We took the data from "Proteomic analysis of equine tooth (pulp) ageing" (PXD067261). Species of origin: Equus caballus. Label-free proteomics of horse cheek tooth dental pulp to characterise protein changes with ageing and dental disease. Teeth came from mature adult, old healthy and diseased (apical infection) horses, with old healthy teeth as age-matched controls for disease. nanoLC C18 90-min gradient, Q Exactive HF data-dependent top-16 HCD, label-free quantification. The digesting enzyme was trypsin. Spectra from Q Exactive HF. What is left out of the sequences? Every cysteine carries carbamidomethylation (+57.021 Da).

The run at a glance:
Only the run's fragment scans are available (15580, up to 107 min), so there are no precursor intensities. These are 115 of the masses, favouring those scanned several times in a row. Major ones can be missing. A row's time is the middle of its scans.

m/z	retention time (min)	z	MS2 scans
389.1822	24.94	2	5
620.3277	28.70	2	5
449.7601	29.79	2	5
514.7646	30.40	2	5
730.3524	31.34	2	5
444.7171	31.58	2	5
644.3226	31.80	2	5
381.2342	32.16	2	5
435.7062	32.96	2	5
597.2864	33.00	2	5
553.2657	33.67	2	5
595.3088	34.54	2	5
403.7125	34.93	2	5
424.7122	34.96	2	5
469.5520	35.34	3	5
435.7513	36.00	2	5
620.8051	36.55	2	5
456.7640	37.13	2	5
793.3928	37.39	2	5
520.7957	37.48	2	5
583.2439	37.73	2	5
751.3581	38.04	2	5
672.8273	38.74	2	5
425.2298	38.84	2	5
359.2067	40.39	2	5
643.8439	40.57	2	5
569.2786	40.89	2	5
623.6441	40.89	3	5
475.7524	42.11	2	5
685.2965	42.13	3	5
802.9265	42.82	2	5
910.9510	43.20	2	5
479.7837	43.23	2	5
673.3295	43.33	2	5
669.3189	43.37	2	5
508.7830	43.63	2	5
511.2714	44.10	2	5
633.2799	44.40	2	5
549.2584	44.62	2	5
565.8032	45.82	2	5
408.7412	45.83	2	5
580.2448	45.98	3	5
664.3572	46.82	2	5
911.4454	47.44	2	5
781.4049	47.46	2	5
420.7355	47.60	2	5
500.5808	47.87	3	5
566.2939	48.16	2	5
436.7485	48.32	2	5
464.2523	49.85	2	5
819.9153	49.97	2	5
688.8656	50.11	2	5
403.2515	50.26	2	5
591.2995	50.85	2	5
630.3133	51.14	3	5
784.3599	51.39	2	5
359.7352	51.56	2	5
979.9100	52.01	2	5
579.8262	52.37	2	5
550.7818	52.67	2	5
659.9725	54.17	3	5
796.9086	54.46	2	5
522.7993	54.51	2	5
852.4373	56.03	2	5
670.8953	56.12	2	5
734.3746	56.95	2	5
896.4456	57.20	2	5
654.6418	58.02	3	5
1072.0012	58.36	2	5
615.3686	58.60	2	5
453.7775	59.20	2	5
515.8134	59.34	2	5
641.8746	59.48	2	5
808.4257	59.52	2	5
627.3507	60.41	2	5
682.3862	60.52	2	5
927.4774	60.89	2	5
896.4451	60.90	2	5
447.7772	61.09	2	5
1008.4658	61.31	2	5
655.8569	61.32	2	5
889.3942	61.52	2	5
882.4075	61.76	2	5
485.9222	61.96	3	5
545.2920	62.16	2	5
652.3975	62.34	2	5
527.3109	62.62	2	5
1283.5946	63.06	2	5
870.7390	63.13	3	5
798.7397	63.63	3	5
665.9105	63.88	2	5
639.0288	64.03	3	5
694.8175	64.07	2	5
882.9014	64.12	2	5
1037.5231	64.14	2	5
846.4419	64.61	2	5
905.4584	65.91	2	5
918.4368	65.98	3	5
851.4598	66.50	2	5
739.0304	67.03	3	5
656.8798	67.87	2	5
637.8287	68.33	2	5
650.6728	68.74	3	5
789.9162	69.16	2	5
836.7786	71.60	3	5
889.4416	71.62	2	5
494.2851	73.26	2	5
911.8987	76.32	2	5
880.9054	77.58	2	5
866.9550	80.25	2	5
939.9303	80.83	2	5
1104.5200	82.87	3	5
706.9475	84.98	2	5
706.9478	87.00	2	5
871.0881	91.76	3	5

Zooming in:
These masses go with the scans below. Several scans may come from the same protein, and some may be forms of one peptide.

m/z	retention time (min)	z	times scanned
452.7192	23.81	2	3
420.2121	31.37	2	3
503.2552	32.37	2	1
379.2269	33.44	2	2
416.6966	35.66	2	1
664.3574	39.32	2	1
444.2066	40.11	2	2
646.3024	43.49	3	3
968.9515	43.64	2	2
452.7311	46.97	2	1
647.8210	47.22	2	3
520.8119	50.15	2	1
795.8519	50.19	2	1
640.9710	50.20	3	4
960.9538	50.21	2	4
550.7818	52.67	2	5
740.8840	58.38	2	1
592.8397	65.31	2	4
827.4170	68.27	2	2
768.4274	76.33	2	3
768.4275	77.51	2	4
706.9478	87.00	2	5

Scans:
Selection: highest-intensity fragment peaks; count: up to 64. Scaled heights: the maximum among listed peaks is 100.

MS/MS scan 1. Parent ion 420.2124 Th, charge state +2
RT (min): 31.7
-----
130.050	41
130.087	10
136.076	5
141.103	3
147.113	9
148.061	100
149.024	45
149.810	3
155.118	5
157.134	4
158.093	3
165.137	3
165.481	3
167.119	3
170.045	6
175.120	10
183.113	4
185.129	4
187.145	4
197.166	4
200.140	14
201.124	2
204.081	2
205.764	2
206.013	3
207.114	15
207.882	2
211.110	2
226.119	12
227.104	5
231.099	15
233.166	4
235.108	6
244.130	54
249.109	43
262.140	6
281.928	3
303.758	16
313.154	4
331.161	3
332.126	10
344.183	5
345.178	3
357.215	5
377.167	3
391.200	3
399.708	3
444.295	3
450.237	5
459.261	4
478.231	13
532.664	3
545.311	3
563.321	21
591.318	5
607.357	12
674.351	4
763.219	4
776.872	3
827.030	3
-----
Candidate: KDSFITE (confident)
Peak assignments:
y1-H2O: 130.050
y1: 148.061
internal-SF-CO: 207.114
b2-H2O: 226.119
b2-NH3: 227.104
y2-H2O: 231.099
internal-SF: 235.108
b2: 244.130
y2: 249.109
b3-H2O: 313.154
b3: 331.161
y3-H2O: 344.183
a4: 450.237
b4: 478.231
a5: 563.321
b5: 591.318
b6-H2O: 674.351

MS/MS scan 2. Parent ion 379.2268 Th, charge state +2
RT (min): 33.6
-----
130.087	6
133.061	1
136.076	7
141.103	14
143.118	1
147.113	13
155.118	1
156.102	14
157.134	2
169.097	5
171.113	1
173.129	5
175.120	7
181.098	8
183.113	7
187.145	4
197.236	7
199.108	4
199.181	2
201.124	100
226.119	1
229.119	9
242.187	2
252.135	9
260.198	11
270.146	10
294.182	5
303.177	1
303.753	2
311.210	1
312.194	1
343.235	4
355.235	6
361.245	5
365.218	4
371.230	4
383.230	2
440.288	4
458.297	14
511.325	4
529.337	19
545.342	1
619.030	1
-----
Candidate: DIAPTLK (confident)
Peak assignments:
y1-NH3: 130.087
internal-AP-CO: 141.103
y1: 147.113
internal-AP: 169.097
internal-PT-CO: 171.113
internal-PT-H2O: 181.098
internal-PT: 199.108
a2: 201.124
b2: 229.119
y2-H2O: 242.187
internal-APT-H2O: 252.135
y2: 260.198
internal-APT: 270.146
internal-PTL-H2O: 294.182
internal-PTL: 312.194
y3-H2O: 343.235
y3: 361.245
internal-IAPT: 383.230
y4-H2O: 440.288
y4: 458.297
y5-H2O: 511.325
y5: 529.337

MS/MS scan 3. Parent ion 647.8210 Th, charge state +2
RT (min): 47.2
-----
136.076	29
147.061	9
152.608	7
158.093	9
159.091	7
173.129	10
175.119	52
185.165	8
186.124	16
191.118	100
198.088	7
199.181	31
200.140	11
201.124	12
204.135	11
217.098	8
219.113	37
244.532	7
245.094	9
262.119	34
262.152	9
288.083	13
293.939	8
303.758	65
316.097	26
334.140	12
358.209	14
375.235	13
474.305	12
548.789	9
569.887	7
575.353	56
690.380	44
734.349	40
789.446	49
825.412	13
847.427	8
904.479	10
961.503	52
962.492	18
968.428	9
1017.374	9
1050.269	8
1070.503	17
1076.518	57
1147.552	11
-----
Candidate: FAN[Deamidated]GDVDTVLSR (confident)
Peak assignments:
y1-NH3: 158.093
internal-TV-CO: 173.129
y1: 175.119
a2: 191.118
internal-TV: 201.124
b2: 219.113
y2: 262.152
internal-N[Deamidated]GD: 288.083
b3: 334.140
y3-NH3: 358.209
y3: 375.235
y4: 474.305
y5: 575.353
y6: 690.380
y7: 789.446
y8: 904.479
y9: 961.503
y10: 1076.518
y11: 1147.552

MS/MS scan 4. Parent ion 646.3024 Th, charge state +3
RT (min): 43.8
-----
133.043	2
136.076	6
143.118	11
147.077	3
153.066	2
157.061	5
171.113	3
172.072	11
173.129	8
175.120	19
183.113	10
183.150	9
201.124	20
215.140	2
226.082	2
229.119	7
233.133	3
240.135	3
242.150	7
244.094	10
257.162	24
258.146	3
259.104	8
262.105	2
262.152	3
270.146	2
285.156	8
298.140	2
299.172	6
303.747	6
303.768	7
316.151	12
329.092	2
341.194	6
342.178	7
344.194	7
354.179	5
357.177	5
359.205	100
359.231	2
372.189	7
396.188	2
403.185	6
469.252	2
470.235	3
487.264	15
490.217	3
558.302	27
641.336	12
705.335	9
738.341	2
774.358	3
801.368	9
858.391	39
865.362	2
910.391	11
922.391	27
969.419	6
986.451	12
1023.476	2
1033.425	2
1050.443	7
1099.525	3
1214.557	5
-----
Candidate: GGGLSSSLDLQGCM[Oxidation]AQPSR (confident)
Peak assignments:
C(cam) immonium: 133.043
internal-GL-CO: 143.118
internal-GL: 171.113
b3: 172.072
internal-LS-CO: 173.129
y1: 175.120
internal-LS-H2O: 183.113
internal-LS: 201.124
internal-LD: 229.119
internal-GLS-H2O: 240.135
internal-LQ: 242.150
internal-SSS-H2O: 244.094
a4: 257.162
internal-GLS: 258.146
internal-SSS: 262.105
y2: 262.152
b4: 285.156
internal-SLD-H2O: 298.140
internal-LQG: 299.172
internal-SLD: 316.151
y3-H2O: 341.194
y3-NH3: 342.178
a5: 344.194
b5-H2O: 354.179
internal-DLQ: 357.177
y3: 359.205
b5: 372.189
internal-SSLD: 403.185
y4-H2O: 469.252
y4-NH3: 470.235
y4: 487.264
y5: 558.302
y6-CH4SO: 641.336
y6: 705.335
y7-CH4SO: 801.368
y8-CH4SO: 858.391
y7: 865.362
y8: 922.391
y9-CH4SO: 986.451
y9-NH3: 1033.425
y9: 1050.443
b13-H2O: 1214.557

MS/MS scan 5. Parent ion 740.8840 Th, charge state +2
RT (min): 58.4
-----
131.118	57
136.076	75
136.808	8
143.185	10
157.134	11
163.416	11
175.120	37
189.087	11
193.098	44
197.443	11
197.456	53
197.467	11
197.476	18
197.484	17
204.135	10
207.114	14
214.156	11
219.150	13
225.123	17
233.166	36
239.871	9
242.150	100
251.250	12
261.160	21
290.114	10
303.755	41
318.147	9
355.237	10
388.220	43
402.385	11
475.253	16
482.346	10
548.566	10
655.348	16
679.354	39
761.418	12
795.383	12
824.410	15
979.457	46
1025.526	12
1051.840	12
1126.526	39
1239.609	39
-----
Candidate: LQLFGQDFSQAAR (fairly confident)
Peak assignments:
y1: 175.120
a2: 214.156
b2-NH3: 225.123
b2: 242.150
b3: 355.237
y6: 679.354
y9: 979.457
y10: 1126.526
y11: 1239.609

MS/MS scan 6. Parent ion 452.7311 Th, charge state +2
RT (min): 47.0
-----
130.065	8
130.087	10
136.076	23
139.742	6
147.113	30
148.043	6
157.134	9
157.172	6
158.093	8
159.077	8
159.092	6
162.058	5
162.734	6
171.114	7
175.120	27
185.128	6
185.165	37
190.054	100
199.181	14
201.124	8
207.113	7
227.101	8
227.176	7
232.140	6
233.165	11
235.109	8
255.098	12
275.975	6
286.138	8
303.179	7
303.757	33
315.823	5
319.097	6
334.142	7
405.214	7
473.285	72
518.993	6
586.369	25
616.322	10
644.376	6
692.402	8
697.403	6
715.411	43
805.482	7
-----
Candidate: [Acetyl]-M[Oxidation]ELGLAGR (confident)
Peak assignments:
internal-LA-CO: 157.134
y1-NH3: 158.093
a1: 162.058
internal-LG: 171.114
y1: 175.120
internal-LA: 185.128
b1: 190.054
y2: 232.140
b2-CH4SO: 255.098
y3: 303.179
b2: 319.097
y5: 473.285
y6: 586.369
y7-H2O: 697.403
y7: 715.411

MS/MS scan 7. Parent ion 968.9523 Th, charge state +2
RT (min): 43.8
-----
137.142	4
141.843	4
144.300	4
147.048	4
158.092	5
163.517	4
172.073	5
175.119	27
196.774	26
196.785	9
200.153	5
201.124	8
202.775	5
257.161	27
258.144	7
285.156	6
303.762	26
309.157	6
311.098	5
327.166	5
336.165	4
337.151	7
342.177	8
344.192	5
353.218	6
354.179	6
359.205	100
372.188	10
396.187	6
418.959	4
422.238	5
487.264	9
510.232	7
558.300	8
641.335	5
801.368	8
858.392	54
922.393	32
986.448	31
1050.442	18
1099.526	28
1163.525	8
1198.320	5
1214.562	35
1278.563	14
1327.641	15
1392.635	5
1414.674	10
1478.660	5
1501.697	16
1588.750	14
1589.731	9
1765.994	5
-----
The same neutral mass as scan 4, in a different charge state and at about the same time. The peaks in common include scan 4's b4, b5, y1, y3, y4, y5, y8 and y9.
Candidate: GGGLSSSLDLQGCM[Oxidation]AQPSR (confident)
Peak assignments:
y1-NH3: 158.092
b3: 172.073
y1: 175.119
internal-LS: 201.124
a4: 257.161
internal-GLS: 258.144
b4: 285.156
y3-NH3: 342.177
a5: 344.192
b5-H2O: 354.179
y3: 359.205
b5: 372.188
y4: 487.264
y5: 558.300
b8-H2O: 641.335
y7-CH4SO: 801.368
y8-CH4SO: 858.392
y8: 922.393
y9-CH4SO: 986.448
y9: 1050.442
y10-CH4SO: 1099.526
y10: 1163.525
b13-H2O: 1214.562
y11: 1278.563
y12-CH4SO: 1327.641
y13-CH4SO: 1414.674
y13: 1478.660
y15-CH4SO: 1588.750

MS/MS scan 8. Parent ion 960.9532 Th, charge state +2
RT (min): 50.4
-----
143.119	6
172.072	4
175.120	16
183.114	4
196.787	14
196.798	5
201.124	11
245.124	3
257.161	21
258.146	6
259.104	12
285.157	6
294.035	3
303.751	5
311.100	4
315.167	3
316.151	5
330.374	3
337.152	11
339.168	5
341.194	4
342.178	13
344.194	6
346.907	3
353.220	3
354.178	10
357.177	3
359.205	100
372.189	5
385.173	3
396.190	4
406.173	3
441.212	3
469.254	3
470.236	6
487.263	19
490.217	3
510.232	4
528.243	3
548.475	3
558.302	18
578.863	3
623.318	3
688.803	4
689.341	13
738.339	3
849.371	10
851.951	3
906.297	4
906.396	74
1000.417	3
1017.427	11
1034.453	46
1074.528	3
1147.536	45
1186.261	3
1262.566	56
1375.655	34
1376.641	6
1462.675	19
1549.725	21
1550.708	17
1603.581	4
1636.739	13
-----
Compared with scan 4, this peptide measures about 15.99 Da lighter. The peaks in common include scan 4's b3, b4, b5, y1, y3, y4 and y5. Moved by the same mass: that scan's y6 to 689.341, y7 to 849.371, y8 to 906.396, y9 to 1034.453.
Candidate: GGGLSSSLDLQGCMAQPSR (confident)
Peak assignments:
b3: 172.072
y1: 175.120
internal-LS-H2O: 183.114
internal-LS: 201.124
y2-NH3: 245.124
a4: 257.161
internal-GLS: 258.146
b4: 285.157
internal-GGLS: 315.167
internal-SLD: 316.151
y3-H2O: 341.194
y3-NH3: 342.178
a5: 344.194
b5-H2O: 354.178
internal-DLQ: 357.177
y3: 359.205
b5: 372.189
b6-H2O: 441.212
y4-H2O: 469.254
y4-NH3: 470.236
y4: 487.263
b7-H2O: 528.243
y5: 558.302
y6: 689.341
y7: 849.371
y8: 906.396
y9-NH3: 1017.427
y9: 1034.453
y10: 1147.536
y11: 1262.566
y12: 1375.655
y13: 1462.675
y14: 1549.725
y15: 1636.739

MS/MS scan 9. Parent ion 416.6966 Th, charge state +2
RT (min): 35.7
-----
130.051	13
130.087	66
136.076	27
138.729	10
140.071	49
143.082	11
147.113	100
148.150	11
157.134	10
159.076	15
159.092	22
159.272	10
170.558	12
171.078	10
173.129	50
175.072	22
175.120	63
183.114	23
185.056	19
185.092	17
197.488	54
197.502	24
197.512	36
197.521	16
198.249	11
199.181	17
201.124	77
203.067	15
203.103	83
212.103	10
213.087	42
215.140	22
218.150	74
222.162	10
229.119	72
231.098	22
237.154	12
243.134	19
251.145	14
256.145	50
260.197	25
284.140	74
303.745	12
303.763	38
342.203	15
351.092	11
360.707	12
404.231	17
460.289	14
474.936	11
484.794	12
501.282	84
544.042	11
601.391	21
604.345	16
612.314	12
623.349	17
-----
Candidate: no confident match

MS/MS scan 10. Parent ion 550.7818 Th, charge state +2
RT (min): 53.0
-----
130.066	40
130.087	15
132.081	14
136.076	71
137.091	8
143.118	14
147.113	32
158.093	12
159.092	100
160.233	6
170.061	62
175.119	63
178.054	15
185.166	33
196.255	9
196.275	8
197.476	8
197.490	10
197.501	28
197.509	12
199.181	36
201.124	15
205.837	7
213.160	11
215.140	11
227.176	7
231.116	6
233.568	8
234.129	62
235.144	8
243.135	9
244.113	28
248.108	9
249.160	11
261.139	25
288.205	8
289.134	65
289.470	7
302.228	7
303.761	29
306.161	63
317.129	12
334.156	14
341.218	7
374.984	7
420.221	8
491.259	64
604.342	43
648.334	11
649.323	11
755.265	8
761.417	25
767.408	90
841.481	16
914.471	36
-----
Candidate: WFYIASASR (confident)
Peak assignments:
Y immonium: 136.076
y1-NH3: 158.093
W immonium: 159.092
y1: 175.119
a2: 306.161
b2: 334.156
y4: 420.221
y5: 491.259
y6: 604.342
y7: 767.408
y8: 914.471

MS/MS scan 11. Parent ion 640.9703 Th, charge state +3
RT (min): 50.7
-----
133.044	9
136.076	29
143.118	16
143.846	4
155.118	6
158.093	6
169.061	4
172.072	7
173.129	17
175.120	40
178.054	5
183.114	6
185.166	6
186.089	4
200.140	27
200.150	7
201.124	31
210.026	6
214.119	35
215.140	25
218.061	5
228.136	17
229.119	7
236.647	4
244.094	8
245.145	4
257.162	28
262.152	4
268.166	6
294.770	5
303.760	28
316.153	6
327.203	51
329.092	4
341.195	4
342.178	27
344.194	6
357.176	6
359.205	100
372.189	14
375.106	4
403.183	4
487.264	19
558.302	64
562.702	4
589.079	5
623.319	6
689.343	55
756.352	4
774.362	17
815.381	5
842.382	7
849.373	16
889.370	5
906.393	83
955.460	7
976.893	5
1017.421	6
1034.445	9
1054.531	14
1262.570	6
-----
Same neutral mass as scan 8, at another charge and at about the same time. Recurring here: that scan's y3, y4, y5, y6, y7, y8, y9 and y11.
Candidate: GGGLSSSLDLQGCMAQPSR (confident)
Peak assignments:
C(cam) immonium: 133.044
y1-NH3: 158.093
b3: 172.072
internal-LS-CO: 173.129
y1: 175.120
internal-LS-H2O: 183.114
internal-QG: 186.089
internal-LS: 201.124
internal-GC: 218.061
internal-GGL: 228.136
internal-LD: 229.119
y2: 262.152
internal-SLD: 316.153
y3-H2O: 341.195
y3-NH3: 342.178
a5: 344.194
internal-DLQ: 357.176
y3: 359.205
b5: 372.189
internal-SSLD: 403.183
y4: 487.264
y5: 558.302
y6: 689.343
b9-H2O: 756.352
b9: 774.362
y7: 849.373
y8-NH3: 889.370
y8: 906.393
y9-NH3: 1017.421
y9: 1034.445
y11: 1262.570

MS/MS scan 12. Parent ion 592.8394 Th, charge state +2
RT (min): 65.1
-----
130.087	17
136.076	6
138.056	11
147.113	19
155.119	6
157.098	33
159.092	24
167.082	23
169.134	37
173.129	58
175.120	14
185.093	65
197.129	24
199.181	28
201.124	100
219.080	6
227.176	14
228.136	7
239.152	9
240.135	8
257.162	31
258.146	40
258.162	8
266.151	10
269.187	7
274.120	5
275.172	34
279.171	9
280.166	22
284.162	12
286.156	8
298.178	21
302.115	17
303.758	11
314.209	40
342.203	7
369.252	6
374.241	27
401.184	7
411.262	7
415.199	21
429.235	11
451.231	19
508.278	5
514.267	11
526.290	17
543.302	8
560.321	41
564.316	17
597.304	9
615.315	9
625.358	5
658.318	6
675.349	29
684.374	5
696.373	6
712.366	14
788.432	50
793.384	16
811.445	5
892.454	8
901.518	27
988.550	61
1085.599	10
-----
Candidate: VPSILDWVQK (confident)
Peak assignments:
y1-NH3: 130.087
y1: 147.113
W immonium: 159.092
a2: 169.134
b2: 197.129
y2-H2O: 257.162
y2-NH3: 258.146
b3-H2O: 266.151
y2: 275.172
internal-PSI-H2O: 280.166
b3: 284.162
internal-PSI: 298.178
internal-SIL: 314.209
internal-ILD: 342.203
y3: 374.241
internal-DWV: 401.184
internal-PSIL: 411.262
internal-LDW: 415.199
internal-SILD: 429.235
internal-LDWV: 514.267
internal-PSILD: 526.290
y9^2: 543.302
y4: 560.321
b6: 625.358
y5-NH3: 658.318
y5: 675.349
internal-PSILDW: 712.366
y6: 788.432
b7: 811.445
y7: 901.518
y8: 988.550
y9: 1085.599

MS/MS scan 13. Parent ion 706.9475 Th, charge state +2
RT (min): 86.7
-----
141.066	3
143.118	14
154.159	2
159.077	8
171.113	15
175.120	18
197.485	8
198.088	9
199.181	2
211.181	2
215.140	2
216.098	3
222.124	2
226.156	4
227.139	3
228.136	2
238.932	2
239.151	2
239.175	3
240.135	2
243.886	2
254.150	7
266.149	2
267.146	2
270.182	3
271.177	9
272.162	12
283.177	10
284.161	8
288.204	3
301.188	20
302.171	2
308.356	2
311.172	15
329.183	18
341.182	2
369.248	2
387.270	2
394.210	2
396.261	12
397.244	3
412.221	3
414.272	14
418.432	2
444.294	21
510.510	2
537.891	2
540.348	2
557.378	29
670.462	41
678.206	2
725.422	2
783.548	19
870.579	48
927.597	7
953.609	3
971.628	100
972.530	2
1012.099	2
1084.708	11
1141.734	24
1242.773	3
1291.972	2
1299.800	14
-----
Candidate: IGTGITSLILGVIR (confident)
Peak assignments:
internal-GT-H2O: 141.066
a2: 143.118
internal-GT: 159.077
b2: 171.113
y1: 175.120
internal-GTG-H2O: 198.088
internal-IT: 215.140
internal-GTG: 216.098
b3-H2O: 254.150
internal-LGV: 270.182
y2-NH3: 271.177
b3: 272.162
internal-ITS-H2O: 284.161
y2: 288.204
a4: 301.188
internal-ITS: 302.171
b4-H2O: 311.172
b4: 329.183
y3: 387.270
y4: 444.294
y5-NH3: 540.348
y5: 557.378
y6: 670.462
b8-H2O: 725.422
y7: 783.548
y8: 870.579
y9-H2O: 953.609
y9: 971.628
y10: 1084.708
y11: 1141.734
y12: 1242.773
y13: 1299.800

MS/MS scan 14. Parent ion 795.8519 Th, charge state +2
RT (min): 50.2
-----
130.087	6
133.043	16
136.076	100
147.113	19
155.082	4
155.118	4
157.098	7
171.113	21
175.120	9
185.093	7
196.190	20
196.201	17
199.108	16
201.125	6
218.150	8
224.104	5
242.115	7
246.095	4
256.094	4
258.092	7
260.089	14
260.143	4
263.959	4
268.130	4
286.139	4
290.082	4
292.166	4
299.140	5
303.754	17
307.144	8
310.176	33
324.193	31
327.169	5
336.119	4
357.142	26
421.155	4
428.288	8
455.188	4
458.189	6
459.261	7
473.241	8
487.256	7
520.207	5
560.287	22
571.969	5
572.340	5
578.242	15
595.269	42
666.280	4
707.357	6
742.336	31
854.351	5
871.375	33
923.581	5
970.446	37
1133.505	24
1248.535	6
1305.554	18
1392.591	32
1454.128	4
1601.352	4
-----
Candidate: TPSGDYVEFPCYR (confident)
Peak assignments:
C(cam) immonium: 133.043
Y immonium: 136.076
internal-PS-CO: 157.098
a2: 171.113
y1: 175.120
internal-PS: 185.093
b2: 199.108
internal-PSG-H2O: 224.104
internal-PSG: 242.115
internal-PC: 258.092
internal-SGD: 260.089
b3-H2O: 268.130
b3: 286.139
internal-GDY: 336.119
internal-PSGD: 357.142
internal-PCY: 421.155
b5: 458.189
internal-VEFP: 473.241
internal-PSGDY: 520.207
y4-NH3: 578.242
y4: 595.269
y5: 742.336
y6-NH3: 854.351
y6: 871.375
y7: 970.446
y8: 1133.505
y9: 1248.535
y10: 1305.554
y11: 1392.591

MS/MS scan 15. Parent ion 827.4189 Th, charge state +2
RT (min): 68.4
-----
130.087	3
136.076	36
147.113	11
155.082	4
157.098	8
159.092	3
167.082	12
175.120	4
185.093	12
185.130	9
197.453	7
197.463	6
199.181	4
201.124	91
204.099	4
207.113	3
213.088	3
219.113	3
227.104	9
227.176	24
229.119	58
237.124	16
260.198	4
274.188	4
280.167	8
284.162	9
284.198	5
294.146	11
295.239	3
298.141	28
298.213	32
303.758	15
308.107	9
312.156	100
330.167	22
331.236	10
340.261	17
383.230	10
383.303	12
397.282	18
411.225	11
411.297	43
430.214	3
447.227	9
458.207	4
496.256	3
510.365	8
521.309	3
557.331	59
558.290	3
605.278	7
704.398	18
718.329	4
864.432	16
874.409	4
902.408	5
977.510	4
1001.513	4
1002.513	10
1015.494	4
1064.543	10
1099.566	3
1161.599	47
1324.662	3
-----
Candidate: DLTYPSLCFPEAIK (confident)
Peak assignments:
y1-NH3: 130.087
Y immonium: 136.076
y1: 147.113
internal-PS-CO: 157.098
internal-PS-H2O: 167.082
internal-PS: 185.093
internal-AI: 185.130
a2: 201.124
internal-PE: 227.104
b2: 229.119
y2: 260.198
internal-PEA: 298.141
internal-CF: 308.107
b3-H2O: 312.156
b3: 330.167
y3: 331.236
internal-PEAI: 411.225
internal-PSLC: 458.207
y5: 557.331
internal-PSLCF: 605.278
y6: 704.398
y7: 864.432
y8: 977.510
y9: 1064.543
y10: 1161.599
y11: 1324.662

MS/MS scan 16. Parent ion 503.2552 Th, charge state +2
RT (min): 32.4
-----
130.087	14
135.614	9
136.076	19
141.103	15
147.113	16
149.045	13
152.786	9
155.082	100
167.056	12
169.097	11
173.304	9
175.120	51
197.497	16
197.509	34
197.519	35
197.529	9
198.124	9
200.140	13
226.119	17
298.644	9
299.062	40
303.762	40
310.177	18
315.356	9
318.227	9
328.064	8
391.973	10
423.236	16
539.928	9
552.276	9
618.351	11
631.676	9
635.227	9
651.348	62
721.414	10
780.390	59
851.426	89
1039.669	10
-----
Candidate: GPAEVETFR (confident)
Peak assignments:
internal-PA-CO: 141.103
b2: 155.082
internal-PA: 169.097
y1: 175.120
a3: 198.124
b3: 226.119
y3: 423.236
y4: 552.276
y5: 651.348
y6: 780.390
y7: 851.426

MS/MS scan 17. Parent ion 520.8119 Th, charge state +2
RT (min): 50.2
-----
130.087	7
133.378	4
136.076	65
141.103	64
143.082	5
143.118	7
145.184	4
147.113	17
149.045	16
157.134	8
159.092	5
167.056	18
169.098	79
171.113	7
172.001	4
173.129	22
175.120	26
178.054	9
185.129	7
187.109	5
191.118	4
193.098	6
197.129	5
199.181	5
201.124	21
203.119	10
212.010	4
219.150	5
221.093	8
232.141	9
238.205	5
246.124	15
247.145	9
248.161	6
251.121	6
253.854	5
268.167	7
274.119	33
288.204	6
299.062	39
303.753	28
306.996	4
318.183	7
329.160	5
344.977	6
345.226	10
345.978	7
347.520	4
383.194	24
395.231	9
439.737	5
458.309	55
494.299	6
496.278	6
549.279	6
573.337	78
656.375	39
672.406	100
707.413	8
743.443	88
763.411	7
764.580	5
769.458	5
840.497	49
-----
Candidate: LSPAVDILGR (confident)
Peak assignments:
a2: 173.129
y1: 175.120
b2: 201.124
y2: 232.141
internal-PAV: 268.167
y3: 345.226
internal-PAVD: 383.194
y4: 458.309
internal-PAVDI: 496.278
y5: 573.337
y6: 672.406
y7: 743.443
y8: 840.497

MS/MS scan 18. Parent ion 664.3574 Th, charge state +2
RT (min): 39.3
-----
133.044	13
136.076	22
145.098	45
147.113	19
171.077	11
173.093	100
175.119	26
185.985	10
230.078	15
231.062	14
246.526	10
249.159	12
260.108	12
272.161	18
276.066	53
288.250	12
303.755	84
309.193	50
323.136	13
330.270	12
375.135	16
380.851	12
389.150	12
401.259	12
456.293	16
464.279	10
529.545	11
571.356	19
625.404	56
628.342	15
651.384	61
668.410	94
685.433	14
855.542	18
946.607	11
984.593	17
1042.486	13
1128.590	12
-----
Candidate: none found

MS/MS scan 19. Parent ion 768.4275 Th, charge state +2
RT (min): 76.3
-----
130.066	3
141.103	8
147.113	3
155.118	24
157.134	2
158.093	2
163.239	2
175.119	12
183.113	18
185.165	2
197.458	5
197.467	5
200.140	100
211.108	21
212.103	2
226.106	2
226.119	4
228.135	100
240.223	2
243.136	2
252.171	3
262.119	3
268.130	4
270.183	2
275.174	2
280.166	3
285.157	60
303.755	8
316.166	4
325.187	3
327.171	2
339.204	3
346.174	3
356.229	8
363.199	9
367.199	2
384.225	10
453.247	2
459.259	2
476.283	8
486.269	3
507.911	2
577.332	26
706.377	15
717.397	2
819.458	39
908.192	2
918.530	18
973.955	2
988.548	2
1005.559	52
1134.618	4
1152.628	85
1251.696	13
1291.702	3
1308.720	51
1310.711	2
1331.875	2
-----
Candidate: NIGVFSVIETLSTR (confident)
Peak assignments:
y1-NH3: 158.093
y1: 175.119
a2: 200.140
b2-NH3: 211.108
b2: 228.135
internal-IE: 243.136
b3-NH3: 268.130
internal-IGV: 270.183
b3: 285.157
y3-NH3: 346.174
a4: 356.229
y3: 363.199
b4-NH3: 367.199
b4: 384.225
y4-NH3: 459.259
y4: 476.283
y5: 577.332
y6: 706.377
b7: 717.397
y7: 819.458
y8: 918.530
y9: 1005.559
y10-H2O: 1134.618
y10: 1152.628
y11: 1251.696
y12-NH3: 1291.702
y12: 1308.720

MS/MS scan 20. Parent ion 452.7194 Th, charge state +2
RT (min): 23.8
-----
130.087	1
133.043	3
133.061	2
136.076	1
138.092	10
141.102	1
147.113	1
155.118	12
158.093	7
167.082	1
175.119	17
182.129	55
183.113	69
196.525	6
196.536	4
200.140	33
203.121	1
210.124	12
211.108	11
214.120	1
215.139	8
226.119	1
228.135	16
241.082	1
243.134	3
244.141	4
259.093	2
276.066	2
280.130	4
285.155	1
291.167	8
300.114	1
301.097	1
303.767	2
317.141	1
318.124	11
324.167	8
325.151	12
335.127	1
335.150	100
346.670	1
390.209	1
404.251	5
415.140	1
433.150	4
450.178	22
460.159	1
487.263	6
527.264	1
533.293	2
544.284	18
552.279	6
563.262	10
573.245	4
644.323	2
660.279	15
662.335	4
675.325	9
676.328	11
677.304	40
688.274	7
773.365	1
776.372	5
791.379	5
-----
Candidate: QVNLDCR (confident)
Peak assignments:
C(cam) immonium: 133.043
y1-NH3: 158.093
y1: 175.119
a2: 200.140
b2-H2O: 210.124
b2-NH3: 211.108
internal-VN: 214.120
b2: 228.135
internal-DC: 276.066
y2-H2O: 317.141
y2-NH3: 318.124
b3-H2O: 324.167
b3-NH3: 325.151
y2: 335.150
y3-NH3: 433.150
y3: 450.178
b5-H2O: 552.279
y4: 563.262
y5-NH3: 660.279
y5: 677.304
y6: 776.372
Likely co-fragmented peptide: AGVMGPAGSR, 2+, precursor 451.73. Ions: y4 390.209, y5 487.263, y6 544.284, y7 675.325

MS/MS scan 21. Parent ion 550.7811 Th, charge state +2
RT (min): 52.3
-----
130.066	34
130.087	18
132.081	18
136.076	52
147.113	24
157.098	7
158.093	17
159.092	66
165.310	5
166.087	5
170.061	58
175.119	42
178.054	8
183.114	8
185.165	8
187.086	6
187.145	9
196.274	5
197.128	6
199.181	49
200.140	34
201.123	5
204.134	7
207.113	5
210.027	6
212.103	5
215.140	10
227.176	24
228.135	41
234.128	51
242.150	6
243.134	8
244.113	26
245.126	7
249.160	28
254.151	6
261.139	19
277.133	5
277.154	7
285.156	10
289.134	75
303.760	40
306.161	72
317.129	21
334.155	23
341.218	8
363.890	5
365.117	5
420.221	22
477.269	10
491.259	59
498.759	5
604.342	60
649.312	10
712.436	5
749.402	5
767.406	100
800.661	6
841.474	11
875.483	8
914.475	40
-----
Same precursor as scan 10. Recurring here: that scan's b2, y1, y4, y5, y6, y7 and y8.
Candidate: WFYIASASR (confident)
Peak assignments:
Y immonium: 136.076
y1-NH3: 158.093
W immonium: 159.092
y1: 175.119
y2-NH3: 245.126
internal-YI-CO: 249.160
internal-YI: 277.154
a2: 306.161
b2: 334.155
y4: 420.221
y5: 491.259
y6: 604.342
y7-H2O: 749.402
y7: 767.406
y8: 914.475

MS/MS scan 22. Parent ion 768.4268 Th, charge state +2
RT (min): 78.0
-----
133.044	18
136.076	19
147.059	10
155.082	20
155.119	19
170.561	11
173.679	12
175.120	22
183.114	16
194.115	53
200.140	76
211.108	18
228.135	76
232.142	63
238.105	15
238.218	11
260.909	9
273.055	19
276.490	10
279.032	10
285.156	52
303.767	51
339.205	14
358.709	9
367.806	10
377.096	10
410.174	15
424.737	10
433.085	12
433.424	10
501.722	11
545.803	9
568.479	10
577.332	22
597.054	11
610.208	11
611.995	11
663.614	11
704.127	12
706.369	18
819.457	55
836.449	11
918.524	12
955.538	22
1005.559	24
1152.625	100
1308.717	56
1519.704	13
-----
The same precursor as scan 19, but 2 min later. The peaks in common include scan 19's y1, y5, y6, y7, y8, y9, y10 and y12.
Candidate: NIGVFSVIETLSTR (confident)
Peak assignments:
y1: 175.120
a2: 200.140
b2-NH3: 211.108
b2: 228.135
b3: 285.156
y5: 577.332
y6: 706.369
y7: 819.457
y8: 918.524
y9: 1005.559
y10: 1152.625
y12: 1308.717

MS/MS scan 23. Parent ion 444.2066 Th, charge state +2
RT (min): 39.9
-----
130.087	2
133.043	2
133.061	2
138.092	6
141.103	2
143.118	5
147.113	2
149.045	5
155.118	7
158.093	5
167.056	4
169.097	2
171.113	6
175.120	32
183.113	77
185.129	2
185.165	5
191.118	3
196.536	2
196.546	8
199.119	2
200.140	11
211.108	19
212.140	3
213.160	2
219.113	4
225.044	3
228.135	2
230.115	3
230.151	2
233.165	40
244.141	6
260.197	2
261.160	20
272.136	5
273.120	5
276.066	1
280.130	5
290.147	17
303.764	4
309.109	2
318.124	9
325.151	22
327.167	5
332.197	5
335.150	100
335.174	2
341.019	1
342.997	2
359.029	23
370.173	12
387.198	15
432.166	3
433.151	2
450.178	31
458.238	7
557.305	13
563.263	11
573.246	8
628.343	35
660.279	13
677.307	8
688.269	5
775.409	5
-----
Relative to scan 20, the neutral mass is about 17.03 Da lighter. Shared peaks include that scan's y1, y2, y3, y4 and y5. Shifted by that mass: that scan's b2 to 211.108.
Candidate: [Gln->pyro-Glu]-QVNLDCR (confident)
Peak assignments:
C(cam) immonium: 133.043
y1-NH3: 158.093
y1: 175.120
a2: 183.113
internal-NL-CO: 200.140
b2: 211.108
internal-NL: 228.135
internal-DC: 276.066
y2-NH3: 318.124
b3: 325.151
y2: 335.150
y3-H2O: 432.166
y3-NH3: 433.151
y3: 450.178
y4: 563.263
y5-NH3: 660.279
y5: 677.307

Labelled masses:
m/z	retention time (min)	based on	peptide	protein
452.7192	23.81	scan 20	QVNLDCR	RETN
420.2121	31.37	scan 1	KDSFITE	UPAR/Ly6 domain-containing protein (A0A9L0RSV4)
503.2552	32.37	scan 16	GPAEVETFR	Leukocyte associated immunoglobulin like receptor 1 (A0A9L0TA95)
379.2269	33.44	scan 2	DIAPTLK	Haptoglobin (F6XWM5)
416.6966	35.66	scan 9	unlabelled	-
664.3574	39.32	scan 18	unlabelled	-
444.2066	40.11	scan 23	[Gln->pyro-Glu]-QVNLDCR	RETN
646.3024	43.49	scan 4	GGGLSSSLDLQGCM[Oxidation]AQPSR	UPAR/Ly6 domain-containing protein (A0A9L0RSV4)
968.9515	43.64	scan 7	GGGLSSSLDLQGCM[Oxidation]AQPSR	UPAR/Ly6 domain-containing protein (A0A9L0RSV4)
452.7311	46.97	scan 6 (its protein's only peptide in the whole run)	[Acetyl]-M[Oxidation]ELGLAGR	DCXR (rests on one peptide)
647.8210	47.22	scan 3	FAN[Deamidated]GDVDTVLSR	ALDH1L1
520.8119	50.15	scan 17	LSPAVDILGR	Leukocyte associated immunoglobulin like receptor 1 (A0A9L0TA95)
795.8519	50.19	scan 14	TPSGDYVEFPCYR	ALOX5
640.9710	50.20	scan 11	GGGLSSSLDLQGCMAQPSR	UPAR/Ly6 domain-containing protein (A0A9L0RSV4)
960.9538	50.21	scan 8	GGGLSSSLDLQGCMAQPSR	UPAR/Ly6 domain-containing protein (A0A9L0RSV4)
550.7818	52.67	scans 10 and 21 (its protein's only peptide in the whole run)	WFYIASASR	Lipocalin/cytosolic fatty-acid binding domain-containing protein (A0A3Q2GS71) (rests on one peptide)
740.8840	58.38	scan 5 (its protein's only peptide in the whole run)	LQLFGQDFSQAAR	ARHGAP45 (rests on one peptide)
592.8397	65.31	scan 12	VPSILDWVQK	Haptoglobin (F6XWM5)
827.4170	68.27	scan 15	DLTYPSLCFPEAIK	ALOX5
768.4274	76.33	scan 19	NIGVFSVIETLSTR	UPAR/Ly6 domain-containing protein (A0A9L0RSV4)
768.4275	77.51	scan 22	NIGVFSVIETLSTR	UPAR/Ly6 domain-containing protein (A0A9L0RSV4)
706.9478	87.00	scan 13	IGTGITSLILGVIR	RETN

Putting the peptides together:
- Scans 1, 4, 7, 8, 11, 19 and 22: 3 peptides of UPAR/Ly6 domain-containing protein (A0A9L0RSV4). These scans cover residues 54-72, 80-93 and 98-104 of its 104 residues.
- Scans 2 and 12: 2 peptides of Haptoglobin (LOC100067869, F6XWM5). These scans cover residues 176-182 and 352-361 of its 366 residues.
- Scans 13, 20 and 23: 2 peptides of Resistin (RETN, F6W1S0). These scans cover residues 136-156 of its 214 residues.
- Scans 14 and 15: 2 peptides of Polyunsaturated fatty acid 5-lipoxygenase (ALOX5, F6PM70). These scans cover residues 90-102 and 443-456 of its 702 residues.
- Scans 16 and 17: 2 peptides of Leukocyte associated immunoglobulin like receptor 1 (LOC102149211, A0A9L0TA95). These scans cover residues 51-59 and 204-213 of its 315 residues.